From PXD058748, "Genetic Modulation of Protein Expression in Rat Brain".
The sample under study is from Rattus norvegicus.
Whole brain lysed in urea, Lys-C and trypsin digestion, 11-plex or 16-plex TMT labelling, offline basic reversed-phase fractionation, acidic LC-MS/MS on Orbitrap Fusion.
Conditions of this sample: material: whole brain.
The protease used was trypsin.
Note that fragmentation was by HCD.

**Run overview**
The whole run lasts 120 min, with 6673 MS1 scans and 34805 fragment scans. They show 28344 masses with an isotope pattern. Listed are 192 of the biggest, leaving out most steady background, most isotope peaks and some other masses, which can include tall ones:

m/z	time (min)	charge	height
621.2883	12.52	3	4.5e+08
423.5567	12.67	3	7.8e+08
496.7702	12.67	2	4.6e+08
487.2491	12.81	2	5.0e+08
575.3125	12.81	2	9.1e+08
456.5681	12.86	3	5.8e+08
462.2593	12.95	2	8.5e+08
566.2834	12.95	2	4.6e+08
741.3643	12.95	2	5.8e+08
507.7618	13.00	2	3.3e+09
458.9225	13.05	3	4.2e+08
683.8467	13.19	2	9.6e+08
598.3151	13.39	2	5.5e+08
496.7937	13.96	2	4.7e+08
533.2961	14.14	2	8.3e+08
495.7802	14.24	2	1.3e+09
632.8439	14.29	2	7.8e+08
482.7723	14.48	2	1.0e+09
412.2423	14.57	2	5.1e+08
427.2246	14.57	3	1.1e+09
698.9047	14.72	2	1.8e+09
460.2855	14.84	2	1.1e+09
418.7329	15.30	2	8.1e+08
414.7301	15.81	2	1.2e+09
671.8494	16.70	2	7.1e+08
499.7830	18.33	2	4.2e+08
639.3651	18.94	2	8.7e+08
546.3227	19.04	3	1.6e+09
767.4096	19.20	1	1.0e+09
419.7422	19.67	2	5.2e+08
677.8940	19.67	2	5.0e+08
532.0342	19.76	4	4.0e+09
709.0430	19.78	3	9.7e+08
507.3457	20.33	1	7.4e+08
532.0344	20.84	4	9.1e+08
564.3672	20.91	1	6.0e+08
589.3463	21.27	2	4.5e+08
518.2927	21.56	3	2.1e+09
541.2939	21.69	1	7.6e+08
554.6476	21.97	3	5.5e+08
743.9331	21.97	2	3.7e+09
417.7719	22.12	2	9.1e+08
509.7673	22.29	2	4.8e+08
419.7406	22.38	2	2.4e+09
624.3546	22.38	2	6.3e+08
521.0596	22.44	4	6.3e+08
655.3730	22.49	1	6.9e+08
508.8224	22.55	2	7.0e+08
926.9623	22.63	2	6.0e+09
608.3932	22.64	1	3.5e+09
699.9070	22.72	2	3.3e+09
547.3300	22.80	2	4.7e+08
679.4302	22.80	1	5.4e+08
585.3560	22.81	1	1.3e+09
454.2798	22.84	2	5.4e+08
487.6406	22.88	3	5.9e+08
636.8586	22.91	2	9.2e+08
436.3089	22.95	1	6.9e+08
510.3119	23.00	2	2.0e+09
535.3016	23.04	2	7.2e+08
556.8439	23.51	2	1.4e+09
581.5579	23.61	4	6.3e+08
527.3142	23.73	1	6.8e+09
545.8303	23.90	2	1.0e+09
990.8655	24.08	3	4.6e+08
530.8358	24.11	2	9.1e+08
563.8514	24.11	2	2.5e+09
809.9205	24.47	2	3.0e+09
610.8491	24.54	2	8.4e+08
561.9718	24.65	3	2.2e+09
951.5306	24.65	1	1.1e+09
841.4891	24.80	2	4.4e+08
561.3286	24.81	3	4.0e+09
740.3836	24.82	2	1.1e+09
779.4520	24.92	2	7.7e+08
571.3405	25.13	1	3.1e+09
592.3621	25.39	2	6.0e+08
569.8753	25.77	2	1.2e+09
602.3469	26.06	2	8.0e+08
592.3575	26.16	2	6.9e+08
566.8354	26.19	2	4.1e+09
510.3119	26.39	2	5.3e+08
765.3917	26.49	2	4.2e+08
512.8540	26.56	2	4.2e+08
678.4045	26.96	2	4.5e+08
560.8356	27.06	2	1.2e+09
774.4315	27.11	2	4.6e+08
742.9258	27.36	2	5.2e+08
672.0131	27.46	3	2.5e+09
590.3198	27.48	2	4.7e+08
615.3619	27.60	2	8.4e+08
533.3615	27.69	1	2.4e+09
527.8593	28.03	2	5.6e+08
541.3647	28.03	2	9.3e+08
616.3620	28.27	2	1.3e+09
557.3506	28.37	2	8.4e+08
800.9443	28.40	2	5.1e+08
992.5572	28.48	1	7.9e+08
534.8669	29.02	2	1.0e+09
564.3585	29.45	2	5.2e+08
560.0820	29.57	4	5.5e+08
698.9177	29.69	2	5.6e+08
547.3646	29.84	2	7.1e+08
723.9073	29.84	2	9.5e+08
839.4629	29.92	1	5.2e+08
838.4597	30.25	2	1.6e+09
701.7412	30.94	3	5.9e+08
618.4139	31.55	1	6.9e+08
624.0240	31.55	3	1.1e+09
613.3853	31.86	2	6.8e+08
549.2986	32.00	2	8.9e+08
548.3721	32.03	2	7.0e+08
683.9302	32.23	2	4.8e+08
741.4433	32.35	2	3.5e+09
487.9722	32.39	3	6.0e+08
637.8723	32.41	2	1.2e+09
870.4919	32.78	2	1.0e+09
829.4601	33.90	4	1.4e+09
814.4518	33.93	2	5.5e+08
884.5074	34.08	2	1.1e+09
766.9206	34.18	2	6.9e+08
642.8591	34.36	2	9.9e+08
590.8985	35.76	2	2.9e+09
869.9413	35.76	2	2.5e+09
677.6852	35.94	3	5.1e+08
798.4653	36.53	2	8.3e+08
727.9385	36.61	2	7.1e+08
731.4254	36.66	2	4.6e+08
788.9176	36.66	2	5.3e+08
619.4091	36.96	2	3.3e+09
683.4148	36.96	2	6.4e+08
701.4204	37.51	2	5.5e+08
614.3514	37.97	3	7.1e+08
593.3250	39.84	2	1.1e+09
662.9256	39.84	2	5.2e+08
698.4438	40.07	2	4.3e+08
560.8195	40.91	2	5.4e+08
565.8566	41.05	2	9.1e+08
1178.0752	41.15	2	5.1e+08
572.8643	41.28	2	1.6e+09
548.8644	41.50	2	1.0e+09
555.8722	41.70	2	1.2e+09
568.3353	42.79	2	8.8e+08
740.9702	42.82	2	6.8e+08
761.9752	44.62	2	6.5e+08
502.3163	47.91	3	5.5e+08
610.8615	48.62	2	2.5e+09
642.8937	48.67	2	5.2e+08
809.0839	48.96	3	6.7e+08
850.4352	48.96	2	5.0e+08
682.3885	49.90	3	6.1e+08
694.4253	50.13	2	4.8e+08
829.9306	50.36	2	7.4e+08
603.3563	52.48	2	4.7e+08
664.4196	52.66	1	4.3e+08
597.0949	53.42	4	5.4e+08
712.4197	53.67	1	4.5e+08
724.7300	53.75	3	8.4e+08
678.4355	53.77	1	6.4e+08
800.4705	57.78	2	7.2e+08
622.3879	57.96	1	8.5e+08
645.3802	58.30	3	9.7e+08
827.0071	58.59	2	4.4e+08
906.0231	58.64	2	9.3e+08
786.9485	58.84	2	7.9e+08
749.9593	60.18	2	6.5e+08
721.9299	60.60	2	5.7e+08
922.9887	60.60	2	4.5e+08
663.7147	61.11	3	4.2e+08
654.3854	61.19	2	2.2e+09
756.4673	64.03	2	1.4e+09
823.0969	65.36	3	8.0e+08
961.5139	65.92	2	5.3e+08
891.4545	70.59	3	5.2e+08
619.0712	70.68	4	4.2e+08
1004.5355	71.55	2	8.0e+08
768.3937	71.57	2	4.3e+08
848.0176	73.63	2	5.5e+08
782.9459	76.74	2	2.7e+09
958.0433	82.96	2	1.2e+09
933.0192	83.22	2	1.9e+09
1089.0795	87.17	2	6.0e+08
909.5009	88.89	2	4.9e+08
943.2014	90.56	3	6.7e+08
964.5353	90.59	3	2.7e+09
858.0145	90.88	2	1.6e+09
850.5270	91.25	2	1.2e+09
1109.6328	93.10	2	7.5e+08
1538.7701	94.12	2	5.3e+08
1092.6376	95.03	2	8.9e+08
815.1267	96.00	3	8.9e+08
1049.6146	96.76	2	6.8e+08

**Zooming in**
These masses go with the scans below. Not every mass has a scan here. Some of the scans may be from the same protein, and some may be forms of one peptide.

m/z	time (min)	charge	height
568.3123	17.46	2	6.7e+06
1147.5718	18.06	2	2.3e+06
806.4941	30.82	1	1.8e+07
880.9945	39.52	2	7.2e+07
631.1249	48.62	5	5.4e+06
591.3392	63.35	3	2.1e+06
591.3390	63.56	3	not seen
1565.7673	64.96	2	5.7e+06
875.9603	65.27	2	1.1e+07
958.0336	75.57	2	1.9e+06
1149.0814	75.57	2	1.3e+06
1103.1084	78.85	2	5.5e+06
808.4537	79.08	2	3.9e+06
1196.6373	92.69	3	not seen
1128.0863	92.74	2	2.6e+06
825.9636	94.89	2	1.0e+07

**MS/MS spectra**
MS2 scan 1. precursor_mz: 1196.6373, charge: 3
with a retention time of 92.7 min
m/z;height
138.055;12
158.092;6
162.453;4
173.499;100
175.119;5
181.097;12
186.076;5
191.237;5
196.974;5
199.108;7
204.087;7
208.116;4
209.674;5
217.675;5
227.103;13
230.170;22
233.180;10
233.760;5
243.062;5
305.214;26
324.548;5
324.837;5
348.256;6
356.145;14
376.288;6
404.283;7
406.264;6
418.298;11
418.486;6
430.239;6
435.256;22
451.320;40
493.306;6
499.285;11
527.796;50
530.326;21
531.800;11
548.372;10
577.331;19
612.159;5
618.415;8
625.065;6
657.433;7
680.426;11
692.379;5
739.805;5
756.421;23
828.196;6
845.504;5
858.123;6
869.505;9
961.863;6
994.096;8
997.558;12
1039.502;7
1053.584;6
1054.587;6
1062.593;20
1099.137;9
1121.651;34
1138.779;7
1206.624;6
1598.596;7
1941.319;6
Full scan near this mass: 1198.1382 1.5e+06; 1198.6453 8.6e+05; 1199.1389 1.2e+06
Best hit: (+304.21)-GPAPELQGVEVALAPEELELDPMAM(+15.99)TQK(+304.21) (low); or (+304.21)-GPAPELQGVEVALAPEELELDPM(+15.99)AMTQK(+304.21) (very low)
Peak labels (best match): cleaved tag = 305.214 | y(1) = 451.320 | b(3) = 530.326 | y(3) = 680.426 | b(5) = 756.421 | b(6) = 869.505 | b(7) = 997.558 | b(8) = 1054.587 | y(7)-CH4SO = 1062.593

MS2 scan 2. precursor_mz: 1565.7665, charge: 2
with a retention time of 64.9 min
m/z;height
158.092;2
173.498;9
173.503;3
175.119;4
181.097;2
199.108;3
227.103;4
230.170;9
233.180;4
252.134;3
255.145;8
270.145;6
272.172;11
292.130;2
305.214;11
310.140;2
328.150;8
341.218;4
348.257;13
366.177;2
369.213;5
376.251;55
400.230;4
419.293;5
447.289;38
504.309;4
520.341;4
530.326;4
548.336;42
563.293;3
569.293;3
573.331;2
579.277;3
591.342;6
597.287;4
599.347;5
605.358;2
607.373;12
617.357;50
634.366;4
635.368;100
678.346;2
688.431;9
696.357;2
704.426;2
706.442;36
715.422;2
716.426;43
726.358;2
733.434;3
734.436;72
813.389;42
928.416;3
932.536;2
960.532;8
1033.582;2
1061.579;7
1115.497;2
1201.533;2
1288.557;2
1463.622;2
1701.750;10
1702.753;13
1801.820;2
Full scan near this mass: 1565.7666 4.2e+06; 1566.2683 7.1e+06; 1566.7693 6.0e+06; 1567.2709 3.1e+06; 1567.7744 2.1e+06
Best hit: (+304.21)-AATSVPETPTAVPAASSSSWDSYYQPR (very high)
Peak labels: y(1)-NH3 = 158.092 | y(1) = 175.119 | int TP-H2O = 181.097 | int TP = 199.108 | int PE = 227.103 | int PTA-H2O = 252.134 | y(2)-NH3 = 255.145 | int PTA = 270.145 | y(2) = 272.172 | int YQ = 292.130 | cleaved tag = 305.214 | int PET-H2O = 310.140 | int PET = 328.150 | a(1) = 348.257 | int PTAV = 369.213 | b(1) = 376.251 | y(3) = 400.230 | a(2) = 419.293 | b(2) = 447.289 | a(3) = 520.341 | b(3)-H2O = 530.326 | b(3) = 548.336 | y(4) = 563.293 | int PETPTA = 597.287 | a(4) = 607.373 | b(4)-H2O = 617.357 | b(4) = 635.368 | a(5) = 706.442 | b(5)-H2O = 716.426 | y(5) = 726.358 | b(5) = 734.436 | y(6) = 813.389 | y(7) = 928.416 | a(7) = 932.536 | b(7) = 960.532 | a(8) = 1033.582 | b(8) = 1061.579 | y(9) = 1201.533 | y(10) = 1288.557 | y(15) = 1701.750 | y(15) M+1 = 1702.753

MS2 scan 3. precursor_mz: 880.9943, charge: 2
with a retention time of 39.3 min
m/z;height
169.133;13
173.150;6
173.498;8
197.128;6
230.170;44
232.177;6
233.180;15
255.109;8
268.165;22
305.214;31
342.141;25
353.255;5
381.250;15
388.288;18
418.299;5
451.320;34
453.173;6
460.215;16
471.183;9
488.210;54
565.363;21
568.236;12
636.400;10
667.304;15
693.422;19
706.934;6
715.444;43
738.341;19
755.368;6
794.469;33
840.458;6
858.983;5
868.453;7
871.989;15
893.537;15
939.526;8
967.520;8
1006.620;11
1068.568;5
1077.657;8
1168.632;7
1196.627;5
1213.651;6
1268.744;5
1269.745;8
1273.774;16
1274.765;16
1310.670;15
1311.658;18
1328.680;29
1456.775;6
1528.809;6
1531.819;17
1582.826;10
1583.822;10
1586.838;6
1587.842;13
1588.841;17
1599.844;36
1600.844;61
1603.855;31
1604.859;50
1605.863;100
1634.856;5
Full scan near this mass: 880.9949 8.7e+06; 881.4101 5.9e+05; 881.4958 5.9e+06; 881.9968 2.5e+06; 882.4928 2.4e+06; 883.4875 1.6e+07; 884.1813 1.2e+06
Best hit: (+42.01)-SSDRPVALVTGANK(+304.21) (very high)
Peak labels: int PVA = 268.165 | cleaved tag = 305.214 | int PVAL = 381.250 | y(1) = 451.320 | a(4) = 460.215 | b(4)-NH3 = 471.183 | b(4) = 488.210 | y(2) = 565.363 | b(5)-NH3 = 568.236 | y(3) = 636.400 | b(6)-NH3 = 667.304 | y(4) = 693.422 | y(11)-NH3^2+ = 706.934 | y(11)^2+ = 715.444 | b(7)-NH3 = 738.341 | b(7) = 755.368 | y(5) = 794.469 | a(8) = 840.458 | b(8) = 868.453 | precursor-H2O^2+ = 871.989 | y(6) = 893.537 | a(9) = 939.526 | b(9) = 967.520 | y(7) = 1006.620 | b(10) = 1068.568 | y(8) = 1077.657 | a(12) = 1168.632 | b(12) = 1196.627 | y(10) = 1273.774 | b(13) = 1310.670

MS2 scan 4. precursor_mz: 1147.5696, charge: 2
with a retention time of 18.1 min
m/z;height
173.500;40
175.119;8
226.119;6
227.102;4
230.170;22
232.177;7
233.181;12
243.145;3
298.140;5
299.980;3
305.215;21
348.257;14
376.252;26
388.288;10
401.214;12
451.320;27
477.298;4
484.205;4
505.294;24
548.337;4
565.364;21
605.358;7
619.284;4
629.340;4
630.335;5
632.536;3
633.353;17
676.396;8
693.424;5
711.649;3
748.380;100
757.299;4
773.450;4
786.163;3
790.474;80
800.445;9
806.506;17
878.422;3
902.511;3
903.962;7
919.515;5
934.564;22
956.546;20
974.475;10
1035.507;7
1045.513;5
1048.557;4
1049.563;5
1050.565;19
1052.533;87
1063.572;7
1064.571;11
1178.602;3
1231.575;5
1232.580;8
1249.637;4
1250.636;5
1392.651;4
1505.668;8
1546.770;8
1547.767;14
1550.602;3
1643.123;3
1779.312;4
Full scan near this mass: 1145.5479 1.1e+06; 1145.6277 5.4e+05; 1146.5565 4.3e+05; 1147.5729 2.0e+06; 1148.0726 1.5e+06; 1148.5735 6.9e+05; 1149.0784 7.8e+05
Best hit: (+304.21)-AEQDPEAADSGEPQNK(+304.21) (very high)
Peak labels: int PQ = 226.119 | int PE = 227.102 | int PEA = 298.140 | cleaved tag = 305.215 | a(1) = 348.257 | b(1) = 376.252 | y(1) = 451.320 | a(2) = 477.298 | int PEAAD = 484.205 | b(2) = 505.294 | y(2)-NH3 = 548.337 | y(2) = 565.364 | a(3) = 605.358 | b(3) = 633.353 | y(3)-NH3 = 676.396 | y(3) = 693.424 | b(4) = 748.380 | y(4)-NH3 = 773.450 | y(4) = 790.474 | y(5) = 919.515 | b(6) = 974.475 | b(7) = 1045.513 | y(7) = 1063.572 | y(8) = 1178.602 | b(9) = 1231.575 | b(9) M+1 = 1232.580 | y(9) = 1249.637 | y(9) M+1 = 1250.636 | y(12) = 1546.770 | y(12) M+1 = 1547.767

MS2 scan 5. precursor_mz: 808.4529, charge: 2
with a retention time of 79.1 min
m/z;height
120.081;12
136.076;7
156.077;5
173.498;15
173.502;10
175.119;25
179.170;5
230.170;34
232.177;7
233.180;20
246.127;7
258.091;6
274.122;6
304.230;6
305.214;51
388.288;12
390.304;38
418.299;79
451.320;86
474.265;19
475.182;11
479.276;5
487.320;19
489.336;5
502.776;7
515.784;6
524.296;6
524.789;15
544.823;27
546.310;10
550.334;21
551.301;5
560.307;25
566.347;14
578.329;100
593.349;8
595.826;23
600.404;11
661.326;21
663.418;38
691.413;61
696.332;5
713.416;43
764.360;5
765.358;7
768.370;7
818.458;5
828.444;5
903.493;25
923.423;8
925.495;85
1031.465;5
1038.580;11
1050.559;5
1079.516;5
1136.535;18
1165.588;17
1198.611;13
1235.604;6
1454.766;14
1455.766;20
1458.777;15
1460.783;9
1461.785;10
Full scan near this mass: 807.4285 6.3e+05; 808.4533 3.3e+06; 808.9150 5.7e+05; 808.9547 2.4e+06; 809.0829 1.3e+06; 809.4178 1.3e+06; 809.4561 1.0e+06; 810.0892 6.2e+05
Best hit: (+304.21)-LC(+57.02)LPDFDK(+304.21) (very high)
Peak labels: imm(F) = 120.081 | int C(+57.02)L-CO = 246.127 | int C(+57.02)L = 274.122 | cleaved tag = 305.214 | a(1) = 390.304 | b(1) = 418.299 | y(1) = 451.320 | int PDFD = 475.182 | a(2) = 550.334 | y(2) = 566.347 | b(2) = 578.329 | a(3) = 663.418 | b(3) = 691.413 | y(3) = 713.416 | y(4) = 828.444 | b(5) = 903.493 | y(5) = 925.495 | y(6) = 1038.580 | b(6) = 1050.559 | b(7) = 1165.588 | y(7) = 1198.611
Likely also present: (+304.21)-RGTGGVDTAAVGGVFDVSNADR (3+, m/z 809.08): y(1) = 175.119 | y(6) = 661.326 | y(8) = 923.423 | y(10) = 1079.516 | y(11) = 1136.535 | y(12) = 1235.604

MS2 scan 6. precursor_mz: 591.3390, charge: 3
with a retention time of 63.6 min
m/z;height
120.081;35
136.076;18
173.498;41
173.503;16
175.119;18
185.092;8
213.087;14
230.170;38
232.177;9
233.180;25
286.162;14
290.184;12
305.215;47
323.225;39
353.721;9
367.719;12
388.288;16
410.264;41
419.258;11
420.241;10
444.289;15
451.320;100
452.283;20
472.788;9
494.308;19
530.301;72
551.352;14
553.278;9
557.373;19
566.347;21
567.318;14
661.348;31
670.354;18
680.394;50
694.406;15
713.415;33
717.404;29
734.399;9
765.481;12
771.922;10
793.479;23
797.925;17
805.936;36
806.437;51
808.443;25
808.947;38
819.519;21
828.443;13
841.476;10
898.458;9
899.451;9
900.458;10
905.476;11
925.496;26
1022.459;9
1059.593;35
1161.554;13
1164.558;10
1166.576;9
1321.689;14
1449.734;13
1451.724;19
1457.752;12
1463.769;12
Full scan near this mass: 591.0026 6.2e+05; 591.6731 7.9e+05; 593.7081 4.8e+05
Relative to scan 5, this peptide measures about 156.10 Da heavier. The peaks in common include that scan's y(1), y(2), y(3), y(4) and y(5). Moved by the same mass: that scan's b(5) to 1059.593 (b(6) here), b(7) to 1321.689 (b(8) here).
Best hit: (+304.21)-RLC(+57.02)LPDFDK(+304.21) (very high)
Peak labels: imm(F) = 120.081 | cleaved tag = 305.215 | b(3)^2+ = 367.719 | y(1) = 451.320 | b(5)^2+ = 472.788 | b(6)^2+ = 530.301 | b(2)-NH3 = 557.373 | y(2) = 566.347 | b(8)^2+ = 661.348 | y(3) = 713.415 | b(3)-NH3 = 717.404 | y(4) = 828.443 | y(5) = 925.496 | b(6) = 1059.593 | b(8) = 1321.689

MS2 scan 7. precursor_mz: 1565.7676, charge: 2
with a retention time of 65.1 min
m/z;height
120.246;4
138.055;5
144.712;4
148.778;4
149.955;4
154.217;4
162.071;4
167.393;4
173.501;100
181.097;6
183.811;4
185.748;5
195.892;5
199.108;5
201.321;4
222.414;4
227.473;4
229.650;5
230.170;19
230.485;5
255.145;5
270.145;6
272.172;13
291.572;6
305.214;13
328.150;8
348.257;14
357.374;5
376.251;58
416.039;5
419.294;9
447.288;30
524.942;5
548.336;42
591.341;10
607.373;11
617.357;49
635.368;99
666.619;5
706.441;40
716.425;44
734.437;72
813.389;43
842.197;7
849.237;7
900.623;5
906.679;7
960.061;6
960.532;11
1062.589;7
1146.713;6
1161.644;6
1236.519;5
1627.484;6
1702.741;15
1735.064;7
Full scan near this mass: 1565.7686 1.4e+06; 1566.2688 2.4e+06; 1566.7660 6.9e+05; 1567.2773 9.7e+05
The same precursor as scan 2 and at about the same time. Recurring here: scan 2's b(1), b(2), b(3), b(4), b(5), b(7), y(2) and y(6).
Best hit: (+304.21)-AATSVPETPTAVPAASSSSWDSYYQPR (high)
Peak labels: int TP-H2O = 181.097 | int TP = 199.108 | y(2)-NH3 = 255.145 | int PTA = 270.145 | y(2) = 272.172 | cleaved tag = 305.214 | int PET = 328.150 | a(1) = 348.257 | b(1) = 376.251 | a(2) = 419.294 | b(2) = 447.288 | b(3) = 548.336 | a(4) = 607.373 | b(4)-H2O = 617.357 | b(4) = 635.368 | a(5) = 706.441 | b(5)-H2O = 716.425 | b(5) = 734.437 | y(6) = 813.389 | b(7) = 960.532

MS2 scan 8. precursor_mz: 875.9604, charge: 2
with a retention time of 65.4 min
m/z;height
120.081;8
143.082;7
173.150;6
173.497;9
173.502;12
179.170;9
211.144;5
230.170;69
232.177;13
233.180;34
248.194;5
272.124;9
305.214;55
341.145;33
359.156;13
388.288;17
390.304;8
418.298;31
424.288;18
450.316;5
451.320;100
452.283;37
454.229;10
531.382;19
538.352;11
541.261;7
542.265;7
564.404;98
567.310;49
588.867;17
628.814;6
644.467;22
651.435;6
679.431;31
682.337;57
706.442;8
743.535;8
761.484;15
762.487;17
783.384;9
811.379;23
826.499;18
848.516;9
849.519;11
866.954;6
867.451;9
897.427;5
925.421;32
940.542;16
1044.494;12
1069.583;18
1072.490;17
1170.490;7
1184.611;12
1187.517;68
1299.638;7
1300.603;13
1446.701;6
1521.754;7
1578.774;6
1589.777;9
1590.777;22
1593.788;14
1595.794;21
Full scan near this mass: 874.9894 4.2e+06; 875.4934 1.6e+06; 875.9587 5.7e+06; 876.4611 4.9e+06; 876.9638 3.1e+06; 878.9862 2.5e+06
Best hit: (+304.21)-FDDENFDLK(+304.21) (very high)
Peak labels: imm(F) = 120.081 | cleaved tag = 305.214 | a(1) = 424.288 | y(1) = 451.320 | b(1) = 452.283 | y(2) = 564.404 | b(2) = 567.310 | y(3) = 679.431 | b(3) = 682.337 | a(4) = 783.384 | b(4) = 811.379 | y(4) = 826.499 | precursor-H2O^2+ = 866.954 | precursor-NH3^2+ = 867.451 | a(5) = 897.427 | b(5) = 925.421 | y(5) = 940.542 | a(6) = 1044.494 | y(6) = 1069.583 | b(6) = 1072.490 | b(7)-NH3 = 1170.490 | y(7) = 1184.611 | b(7) = 1187.517 | y(8) = 1299.638 | b(8) = 1300.603

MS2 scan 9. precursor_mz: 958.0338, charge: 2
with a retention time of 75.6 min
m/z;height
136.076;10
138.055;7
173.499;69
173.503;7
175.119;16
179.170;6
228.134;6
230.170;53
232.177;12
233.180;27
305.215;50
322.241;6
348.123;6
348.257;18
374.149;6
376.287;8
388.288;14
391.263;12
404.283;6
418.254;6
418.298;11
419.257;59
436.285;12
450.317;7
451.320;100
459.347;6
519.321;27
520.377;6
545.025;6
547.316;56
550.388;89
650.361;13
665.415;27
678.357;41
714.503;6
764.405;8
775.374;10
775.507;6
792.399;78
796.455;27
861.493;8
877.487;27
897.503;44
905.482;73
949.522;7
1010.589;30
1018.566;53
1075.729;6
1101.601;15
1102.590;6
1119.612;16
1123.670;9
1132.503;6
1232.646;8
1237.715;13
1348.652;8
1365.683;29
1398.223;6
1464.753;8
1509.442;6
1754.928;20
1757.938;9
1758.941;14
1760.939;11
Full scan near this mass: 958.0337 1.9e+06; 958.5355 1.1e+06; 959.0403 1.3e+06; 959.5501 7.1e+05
Best hit: (+304.21)-NQMNLLTMDVK(+304.21) (very high)
Peak labels: int NL = 228.134 | cleaved tag = 305.215 | int TMD = 348.123 | int QMN = 374.149 | a(1) = 391.263 | b(1) = 419.257 | y(1) = 451.320 | a(2) = 519.321 | b(2) = 547.316 | y(2) = 550.388 | a(3) = 650.361 | y(3) = 665.415 | b(3) = 678.357 | a(4) = 764.405 | b(4)-NH3 = 775.374 | b(4) = 792.399 | y(4) = 796.455 | a(5) = 877.487 | y(5) = 897.503 | b(5) = 905.482 | precursor-NH3^2+ = 949.522 | y(6) = 1010.589 | b(6) = 1018.566 | b(7)-H2O = 1101.601 | b(7)-NH3 = 1102.590 | b(7) = 1119.612 | y(7) = 1123.670 | b(8)-H2O = 1232.646 | y(8) = 1237.715 | b(9)-NH3 = 1348.652 | b(9) = 1365.683 | b(10) = 1464.753

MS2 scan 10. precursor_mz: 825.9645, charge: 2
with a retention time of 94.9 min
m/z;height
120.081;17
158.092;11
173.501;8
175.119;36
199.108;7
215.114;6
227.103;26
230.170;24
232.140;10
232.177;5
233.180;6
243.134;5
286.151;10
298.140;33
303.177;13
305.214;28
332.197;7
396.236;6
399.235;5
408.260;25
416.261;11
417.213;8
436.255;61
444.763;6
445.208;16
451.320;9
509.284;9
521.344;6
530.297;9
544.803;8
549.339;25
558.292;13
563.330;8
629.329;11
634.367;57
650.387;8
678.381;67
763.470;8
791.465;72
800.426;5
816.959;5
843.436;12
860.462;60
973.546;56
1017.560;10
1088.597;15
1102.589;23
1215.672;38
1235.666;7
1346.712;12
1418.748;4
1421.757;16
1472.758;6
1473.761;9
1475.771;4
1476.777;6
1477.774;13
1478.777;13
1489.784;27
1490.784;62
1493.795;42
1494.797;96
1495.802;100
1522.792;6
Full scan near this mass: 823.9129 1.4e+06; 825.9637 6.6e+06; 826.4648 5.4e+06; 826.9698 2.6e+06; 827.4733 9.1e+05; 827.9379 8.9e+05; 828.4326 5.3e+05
Best hit: (+304.21)-MLELPEAFLAGR (very high)
Peak labels: imm(F) = 120.081 | y(1)-NH3 = 158.092 | y(1) = 175.119 | int PE-CO = 199.108 | y(2)-NH3 = 215.114 | int PE = 227.103 | y(2) = 232.140 | int LE = 243.134 | y(3)-NH3 = 286.151 | int PEA = 298.140 | y(3) = 303.177 | cleaved tag = 305.214 | int AFL = 332.197 | y(4)-NH3 = 399.235 | a(1) = 408.260 | y(4) = 416.261 | b(1) = 436.255 | int PEAF = 445.208 | a(2) = 521.344 | b(2) = 549.339 | int PEAFL = 558.292 | y(5) = 563.330 | int PEAFLA = 629.329 | y(6) = 634.367 | a(3) = 650.387 | b(3) = 678.381 | a(4) = 763.470 | b(4) = 791.465 | precursor-H2O^2+ = 816.959 | y(8)-NH3 = 843.436 | y(8) = 860.462 | y(9) = 973.546 | b(6) = 1017.560 | b(7) = 1088.597 | y(10) = 1102.589 | y(11) = 1215.672 | b(8) = 1235.666

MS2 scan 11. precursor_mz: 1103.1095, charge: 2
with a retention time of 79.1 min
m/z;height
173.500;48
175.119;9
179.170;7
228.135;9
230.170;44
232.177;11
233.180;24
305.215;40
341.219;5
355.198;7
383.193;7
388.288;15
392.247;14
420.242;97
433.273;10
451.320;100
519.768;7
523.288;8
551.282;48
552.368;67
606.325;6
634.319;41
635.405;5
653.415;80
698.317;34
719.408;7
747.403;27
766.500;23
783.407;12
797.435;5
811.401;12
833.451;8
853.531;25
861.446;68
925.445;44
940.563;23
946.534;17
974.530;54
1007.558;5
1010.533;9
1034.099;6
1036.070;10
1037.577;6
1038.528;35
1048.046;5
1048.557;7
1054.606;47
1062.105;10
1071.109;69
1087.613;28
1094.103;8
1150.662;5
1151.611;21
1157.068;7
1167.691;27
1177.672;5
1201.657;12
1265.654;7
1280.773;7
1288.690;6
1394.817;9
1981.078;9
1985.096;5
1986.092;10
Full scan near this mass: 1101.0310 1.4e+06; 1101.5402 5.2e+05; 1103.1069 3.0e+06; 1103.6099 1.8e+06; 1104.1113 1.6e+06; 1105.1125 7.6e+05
Best hit: (+304.21)-DMM(+15.99)LNIINSSITTK(+304.21) (very high)
Peak labels: int LN = 228.135 | cleaved tag = 305.215 | int LNI = 341.219 | a(1) = 392.247 | b(1) = 420.242 | y(1) = 451.320 | a(2) = 523.288 | b(2) = 551.282 | y(2) = 552.368 | b(3)-CH4SO = 634.319 | y(3)-H2O = 635.405 | y(3) = 653.415 | b(3) = 698.317 | b(4)-CH4SO = 747.403 | y(4) = 766.500 | a(4) = 783.407 | b(4) = 811.401 | y(5) = 853.531 | b(5)-CH4SO = 861.446 | b(5) = 925.445 | y(6) = 940.563 | b(6)-CH4SO = 974.530 | a(6) = 1010.533 | y(7)-NH3 = 1037.577 | b(6) = 1038.528 | y(7) = 1054.606 | precursor-CH4SO^2+ = 1071.109 | b(7)-CH4SO = 1087.613 | precursor-H2O^2+ = 1094.103 | y(8)-NH3 = 1150.662 | b(7) = 1151.611 | y(8) = 1167.691 | b(8)-CH4SO = 1201.657 | b(8) = 1265.654 | y(9) = 1280.773 | b(9)-CH4SO = 1288.690 | y(10) = 1394.817

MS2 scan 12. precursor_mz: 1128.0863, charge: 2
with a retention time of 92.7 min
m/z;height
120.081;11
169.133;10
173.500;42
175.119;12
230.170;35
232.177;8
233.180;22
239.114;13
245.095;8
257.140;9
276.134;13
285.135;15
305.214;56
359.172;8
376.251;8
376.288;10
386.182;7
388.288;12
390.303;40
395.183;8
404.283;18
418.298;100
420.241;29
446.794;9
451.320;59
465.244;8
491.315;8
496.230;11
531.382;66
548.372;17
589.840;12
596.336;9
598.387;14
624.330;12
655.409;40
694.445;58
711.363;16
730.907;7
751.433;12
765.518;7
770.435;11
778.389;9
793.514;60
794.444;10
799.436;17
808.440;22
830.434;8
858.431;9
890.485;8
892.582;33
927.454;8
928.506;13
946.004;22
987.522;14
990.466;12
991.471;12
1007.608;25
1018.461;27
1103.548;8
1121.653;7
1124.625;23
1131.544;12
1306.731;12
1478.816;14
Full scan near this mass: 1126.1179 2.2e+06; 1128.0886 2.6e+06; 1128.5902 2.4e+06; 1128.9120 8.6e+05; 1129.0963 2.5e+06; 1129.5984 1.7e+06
Best hit: (+304.21)-DGFSFC(+57.02)IPVSADGFK(+304.21) (very high)
Peak labels: imm(F) = 120.081 | cleaved tag = 305.214 | b(1) = 420.241 | y(1) = 451.320 | a(3) = 596.336 | y(2) = 598.387 | b(3) = 624.330 | y(3) = 655.409 | b(4) = 711.363 | y(4) = 770.435 | a(5) = 830.434 | b(5) = 858.431 | y(6) = 928.506 | a(6) = 990.466 | a(6) M+1 = 991.471 | b(6) = 1018.461 | a(7) = 1103.548 | y(8) = 1124.625 | b(7) = 1131.544

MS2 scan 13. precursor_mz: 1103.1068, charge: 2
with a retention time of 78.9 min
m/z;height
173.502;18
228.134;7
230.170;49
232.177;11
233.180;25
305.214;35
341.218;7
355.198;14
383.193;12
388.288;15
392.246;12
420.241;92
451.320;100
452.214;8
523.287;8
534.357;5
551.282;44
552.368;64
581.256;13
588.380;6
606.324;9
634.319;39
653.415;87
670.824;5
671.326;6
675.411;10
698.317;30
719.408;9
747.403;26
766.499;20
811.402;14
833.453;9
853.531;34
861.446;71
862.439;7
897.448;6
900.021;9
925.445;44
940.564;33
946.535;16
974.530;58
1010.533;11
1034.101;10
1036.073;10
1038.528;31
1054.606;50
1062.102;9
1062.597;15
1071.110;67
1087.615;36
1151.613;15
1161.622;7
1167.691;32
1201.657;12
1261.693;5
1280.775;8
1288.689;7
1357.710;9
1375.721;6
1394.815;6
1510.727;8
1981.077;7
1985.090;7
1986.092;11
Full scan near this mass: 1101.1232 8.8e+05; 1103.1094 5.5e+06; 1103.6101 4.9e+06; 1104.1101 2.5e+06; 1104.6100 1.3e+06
Same precursor as scan 11 and at about the same time. Shared peaks include that scan's y(3), y(4), y(5), y(6), y(7), y(8), y(9) and y(10).
Best hit: (+304.21)-DMM(+15.99)LNIINSSITTK(+304.21) (very high)
Peak labels: int LN = 228.134 | cleaved tag = 305.214 | int LNI = 341.218 | a(1) = 392.246 | b(1) = 420.241 | y(1) = 451.320 | a(2) = 523.287 | y(2)-H2O = 534.357 | b(2) = 551.282 | y(2) = 552.368 | b(3)-CH4SO = 634.319 | y(3) = 653.415 | b(3) = 698.317 | b(4)-CH4SO = 747.403 | y(4) = 766.499 | b(4) = 811.402 | y(5) = 853.531 | b(5)-CH4SO = 861.446 | a(5) = 897.448 | b(5) = 925.445 | y(6) = 940.564 | b(6)-CH4SO = 974.530 | a(6) = 1010.533 | b(6) = 1038.528 | y(7) = 1054.606 | precursor-CH4SO^2+ = 1071.110 | b(7)-CH4SO = 1087.615 | b(7) = 1151.613 | y(8) = 1167.691 | b(8)-CH4SO = 1201.657 | y(9) = 1280.775 | b(9)-CH4SO = 1288.689 | b(10)-CH4SO = 1375.721 | y(10) = 1394.815

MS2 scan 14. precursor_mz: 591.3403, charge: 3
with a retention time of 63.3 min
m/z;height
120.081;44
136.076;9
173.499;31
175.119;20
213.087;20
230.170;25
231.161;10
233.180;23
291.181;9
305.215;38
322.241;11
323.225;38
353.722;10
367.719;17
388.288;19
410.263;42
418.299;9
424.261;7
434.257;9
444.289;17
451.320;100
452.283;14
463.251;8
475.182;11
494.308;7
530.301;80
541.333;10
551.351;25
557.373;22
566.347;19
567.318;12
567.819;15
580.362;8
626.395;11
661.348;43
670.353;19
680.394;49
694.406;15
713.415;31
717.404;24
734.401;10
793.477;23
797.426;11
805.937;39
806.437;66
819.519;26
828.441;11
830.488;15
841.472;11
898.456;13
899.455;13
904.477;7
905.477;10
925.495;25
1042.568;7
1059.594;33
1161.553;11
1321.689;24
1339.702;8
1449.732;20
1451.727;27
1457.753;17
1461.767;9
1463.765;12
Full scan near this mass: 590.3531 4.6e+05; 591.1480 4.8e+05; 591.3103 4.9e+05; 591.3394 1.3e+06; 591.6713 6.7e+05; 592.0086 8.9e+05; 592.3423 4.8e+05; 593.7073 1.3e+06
The same precursor as scan 6 and at about the same time. Shared peaks include scan 6's b(6)^2+, b(8), b(8)^2+, y(1), y(2), y(3), y(4) and y(5).
Best hit: (+304.21)-RLC(+57.02)LPDFDK(+304.21) (very high)
Peak labels: imm(F) = 120.081 | b(1)^2+ = 231.161 | cleaved tag = 305.215 | b(3)^2+ = 367.719 | b(4)^2+ = 424.261 | y(1) = 451.320 | y(5)^2+ = 463.251 | int PDFD = 475.182 | b(6)^2+ = 530.301 | b(2)-NH3 = 557.373 | y(2) = 566.347 | b(8)^2+ = 661.348 | y(3) = 713.415 | b(3)-NH3 = 717.404 | y(4) = 828.441 | b(4)-NH3 = 830.488 | y(5) = 925.495 | b(6)-NH3 = 1042.568 | b(6) = 1059.594 | b(8) = 1321.689

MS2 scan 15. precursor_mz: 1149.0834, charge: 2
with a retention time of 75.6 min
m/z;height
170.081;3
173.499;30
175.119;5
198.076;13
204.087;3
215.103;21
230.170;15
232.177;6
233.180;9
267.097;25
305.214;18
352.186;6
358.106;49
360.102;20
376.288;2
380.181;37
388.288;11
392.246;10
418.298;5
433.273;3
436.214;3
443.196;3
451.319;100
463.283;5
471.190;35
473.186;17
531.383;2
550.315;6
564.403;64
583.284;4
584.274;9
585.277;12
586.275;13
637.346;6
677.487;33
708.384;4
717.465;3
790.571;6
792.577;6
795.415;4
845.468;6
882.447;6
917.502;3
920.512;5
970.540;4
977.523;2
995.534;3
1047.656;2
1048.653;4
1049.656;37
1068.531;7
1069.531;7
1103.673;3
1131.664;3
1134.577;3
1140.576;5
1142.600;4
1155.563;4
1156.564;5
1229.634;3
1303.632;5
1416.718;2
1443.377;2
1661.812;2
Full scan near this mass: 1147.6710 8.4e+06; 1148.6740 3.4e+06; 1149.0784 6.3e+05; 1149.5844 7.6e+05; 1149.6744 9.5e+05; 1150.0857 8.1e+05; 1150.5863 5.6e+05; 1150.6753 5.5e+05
Best hit: (+304.21)-SASSASSLFSPSSTLFSSSR (high)
Peak labels: y(1) = 175.119 | cleaved tag = 305.214 | b(1) = 392.246 | y(4) = 436.214 | b(2) = 463.283 | b(3) = 550.315 | y(5) = 583.284 | b(4) = 637.346 | b(5) = 708.384 | b(6) = 795.415 | b(7) = 882.447 | b(8)-H2O = 977.523 | b(8) = 995.534 | y(10) = 1068.531 | y(10) M+1 = 1069.531 | precursor-NH3^2+ = 1140.576 | b(9) = 1142.600 | y(11) = 1155.563 | y(11) M+1 = 1156.564 | b(10) = 1229.634

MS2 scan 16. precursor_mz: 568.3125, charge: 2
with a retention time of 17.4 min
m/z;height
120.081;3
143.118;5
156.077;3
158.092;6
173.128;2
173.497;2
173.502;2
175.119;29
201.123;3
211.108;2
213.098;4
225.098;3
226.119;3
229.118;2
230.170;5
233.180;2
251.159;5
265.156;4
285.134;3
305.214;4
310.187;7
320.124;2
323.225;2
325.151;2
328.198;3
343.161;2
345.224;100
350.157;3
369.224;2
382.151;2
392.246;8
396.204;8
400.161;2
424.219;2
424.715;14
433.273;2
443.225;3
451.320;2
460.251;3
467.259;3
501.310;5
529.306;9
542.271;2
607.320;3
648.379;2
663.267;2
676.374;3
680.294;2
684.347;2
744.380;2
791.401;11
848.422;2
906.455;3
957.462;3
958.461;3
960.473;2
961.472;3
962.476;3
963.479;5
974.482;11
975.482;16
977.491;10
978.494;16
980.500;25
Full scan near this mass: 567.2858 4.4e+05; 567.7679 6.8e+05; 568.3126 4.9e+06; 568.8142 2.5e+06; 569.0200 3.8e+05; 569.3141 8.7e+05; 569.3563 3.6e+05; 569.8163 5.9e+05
Best hit: (+304.21)-SHFDGIR (very high)
Peak labels: imm(F) = 120.081 | y(1)-NH3 = 158.092 | y(1) = 175.119 | int HF = 285.134 | cleaved tag = 305.214 | int FDG = 320.124 | y(3)-NH3 = 328.198 | y(3) = 345.224 | b(1) = 392.246 | b(4)^2+ = 396.204 | int HFD = 400.161 | b(5)^2+ = 424.715 | y(4)-NH3 = 443.225 | y(4) = 460.251 | a(2) = 501.310 | b(2) = 529.306 | y(5) = 607.320 | a(3) = 648.379 | b(3) = 676.374 | y(6) = 744.380 | b(4) = 791.401 | b(5) = 848.422

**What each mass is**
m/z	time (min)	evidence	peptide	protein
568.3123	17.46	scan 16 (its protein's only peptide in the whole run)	(+304.21)-SHFDGIR	Strn (rests on one peptide)
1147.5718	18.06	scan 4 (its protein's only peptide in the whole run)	(+304.21)-AEQDPEAADSGEPQNK(+304.21)	Terf2ip (rests on one peptide)
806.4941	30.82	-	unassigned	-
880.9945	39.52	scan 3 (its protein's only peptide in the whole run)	(+42.01)-SSDRPVALVTGANK(+304.21)	Cbr1 (rests on one peptide)
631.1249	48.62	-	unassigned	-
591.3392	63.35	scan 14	(+304.21)-RLC(+57.02)LPDFDK(+304.21)	Bcat2
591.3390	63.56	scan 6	(+304.21)-RLC(+57.02)LPDFDK(+304.21)	Bcat2
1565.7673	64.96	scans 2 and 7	(+304.21)-AATSVPETPTAVPAASSSSWDSYYQPR	Abhd16a
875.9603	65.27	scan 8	(+304.21)-FDDENFDLK(+304.21)	Ranbp2
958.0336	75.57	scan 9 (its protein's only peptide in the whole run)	(+304.21)-NQMNLLTMDVK(+304.21)	Mfn1 (rests on one peptide)
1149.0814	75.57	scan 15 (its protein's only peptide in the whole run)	(+304.21)-SASSASSLFSPSSTLFSSSR	Pum1 (rests on one peptide)
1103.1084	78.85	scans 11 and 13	(+304.21)-DMM(+15.99)LNIINSSITTK(+304.21)	Cct3
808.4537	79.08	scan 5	(+304.21)-LC(+57.02)LPDFDK(+304.21)	Bcat2
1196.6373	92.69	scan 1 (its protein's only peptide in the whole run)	(+304.21)-GPAPELQGVEVALAPEELELDPMAM(+15.99)TQK(+304.21) (site uncertain)	Sf3b2 (rests on one peptide)
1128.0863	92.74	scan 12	(+304.21)-DGFSFC(+57.02)IPVSADGFK(+304.21)	Ranbp2
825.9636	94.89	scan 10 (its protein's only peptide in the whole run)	(+304.21)-MLELPEAFLAGR	Ddc (rests on one peptide)

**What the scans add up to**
- Scans 5, 6 and 14: 2 peptides of Branched-chain-amino-acid aminotransferase, mitochondrial (Bcat2, O35854). These scans cover residues 134-142 of its 393 residues.
- Scans 8 and 12: 2 peptides of E3 SUMO-protein ligase RanBP2 (Ranbp2, A0A8I5YC36). These scans cover residues 1761-1775 and 3033-3041 of its 3114 residues.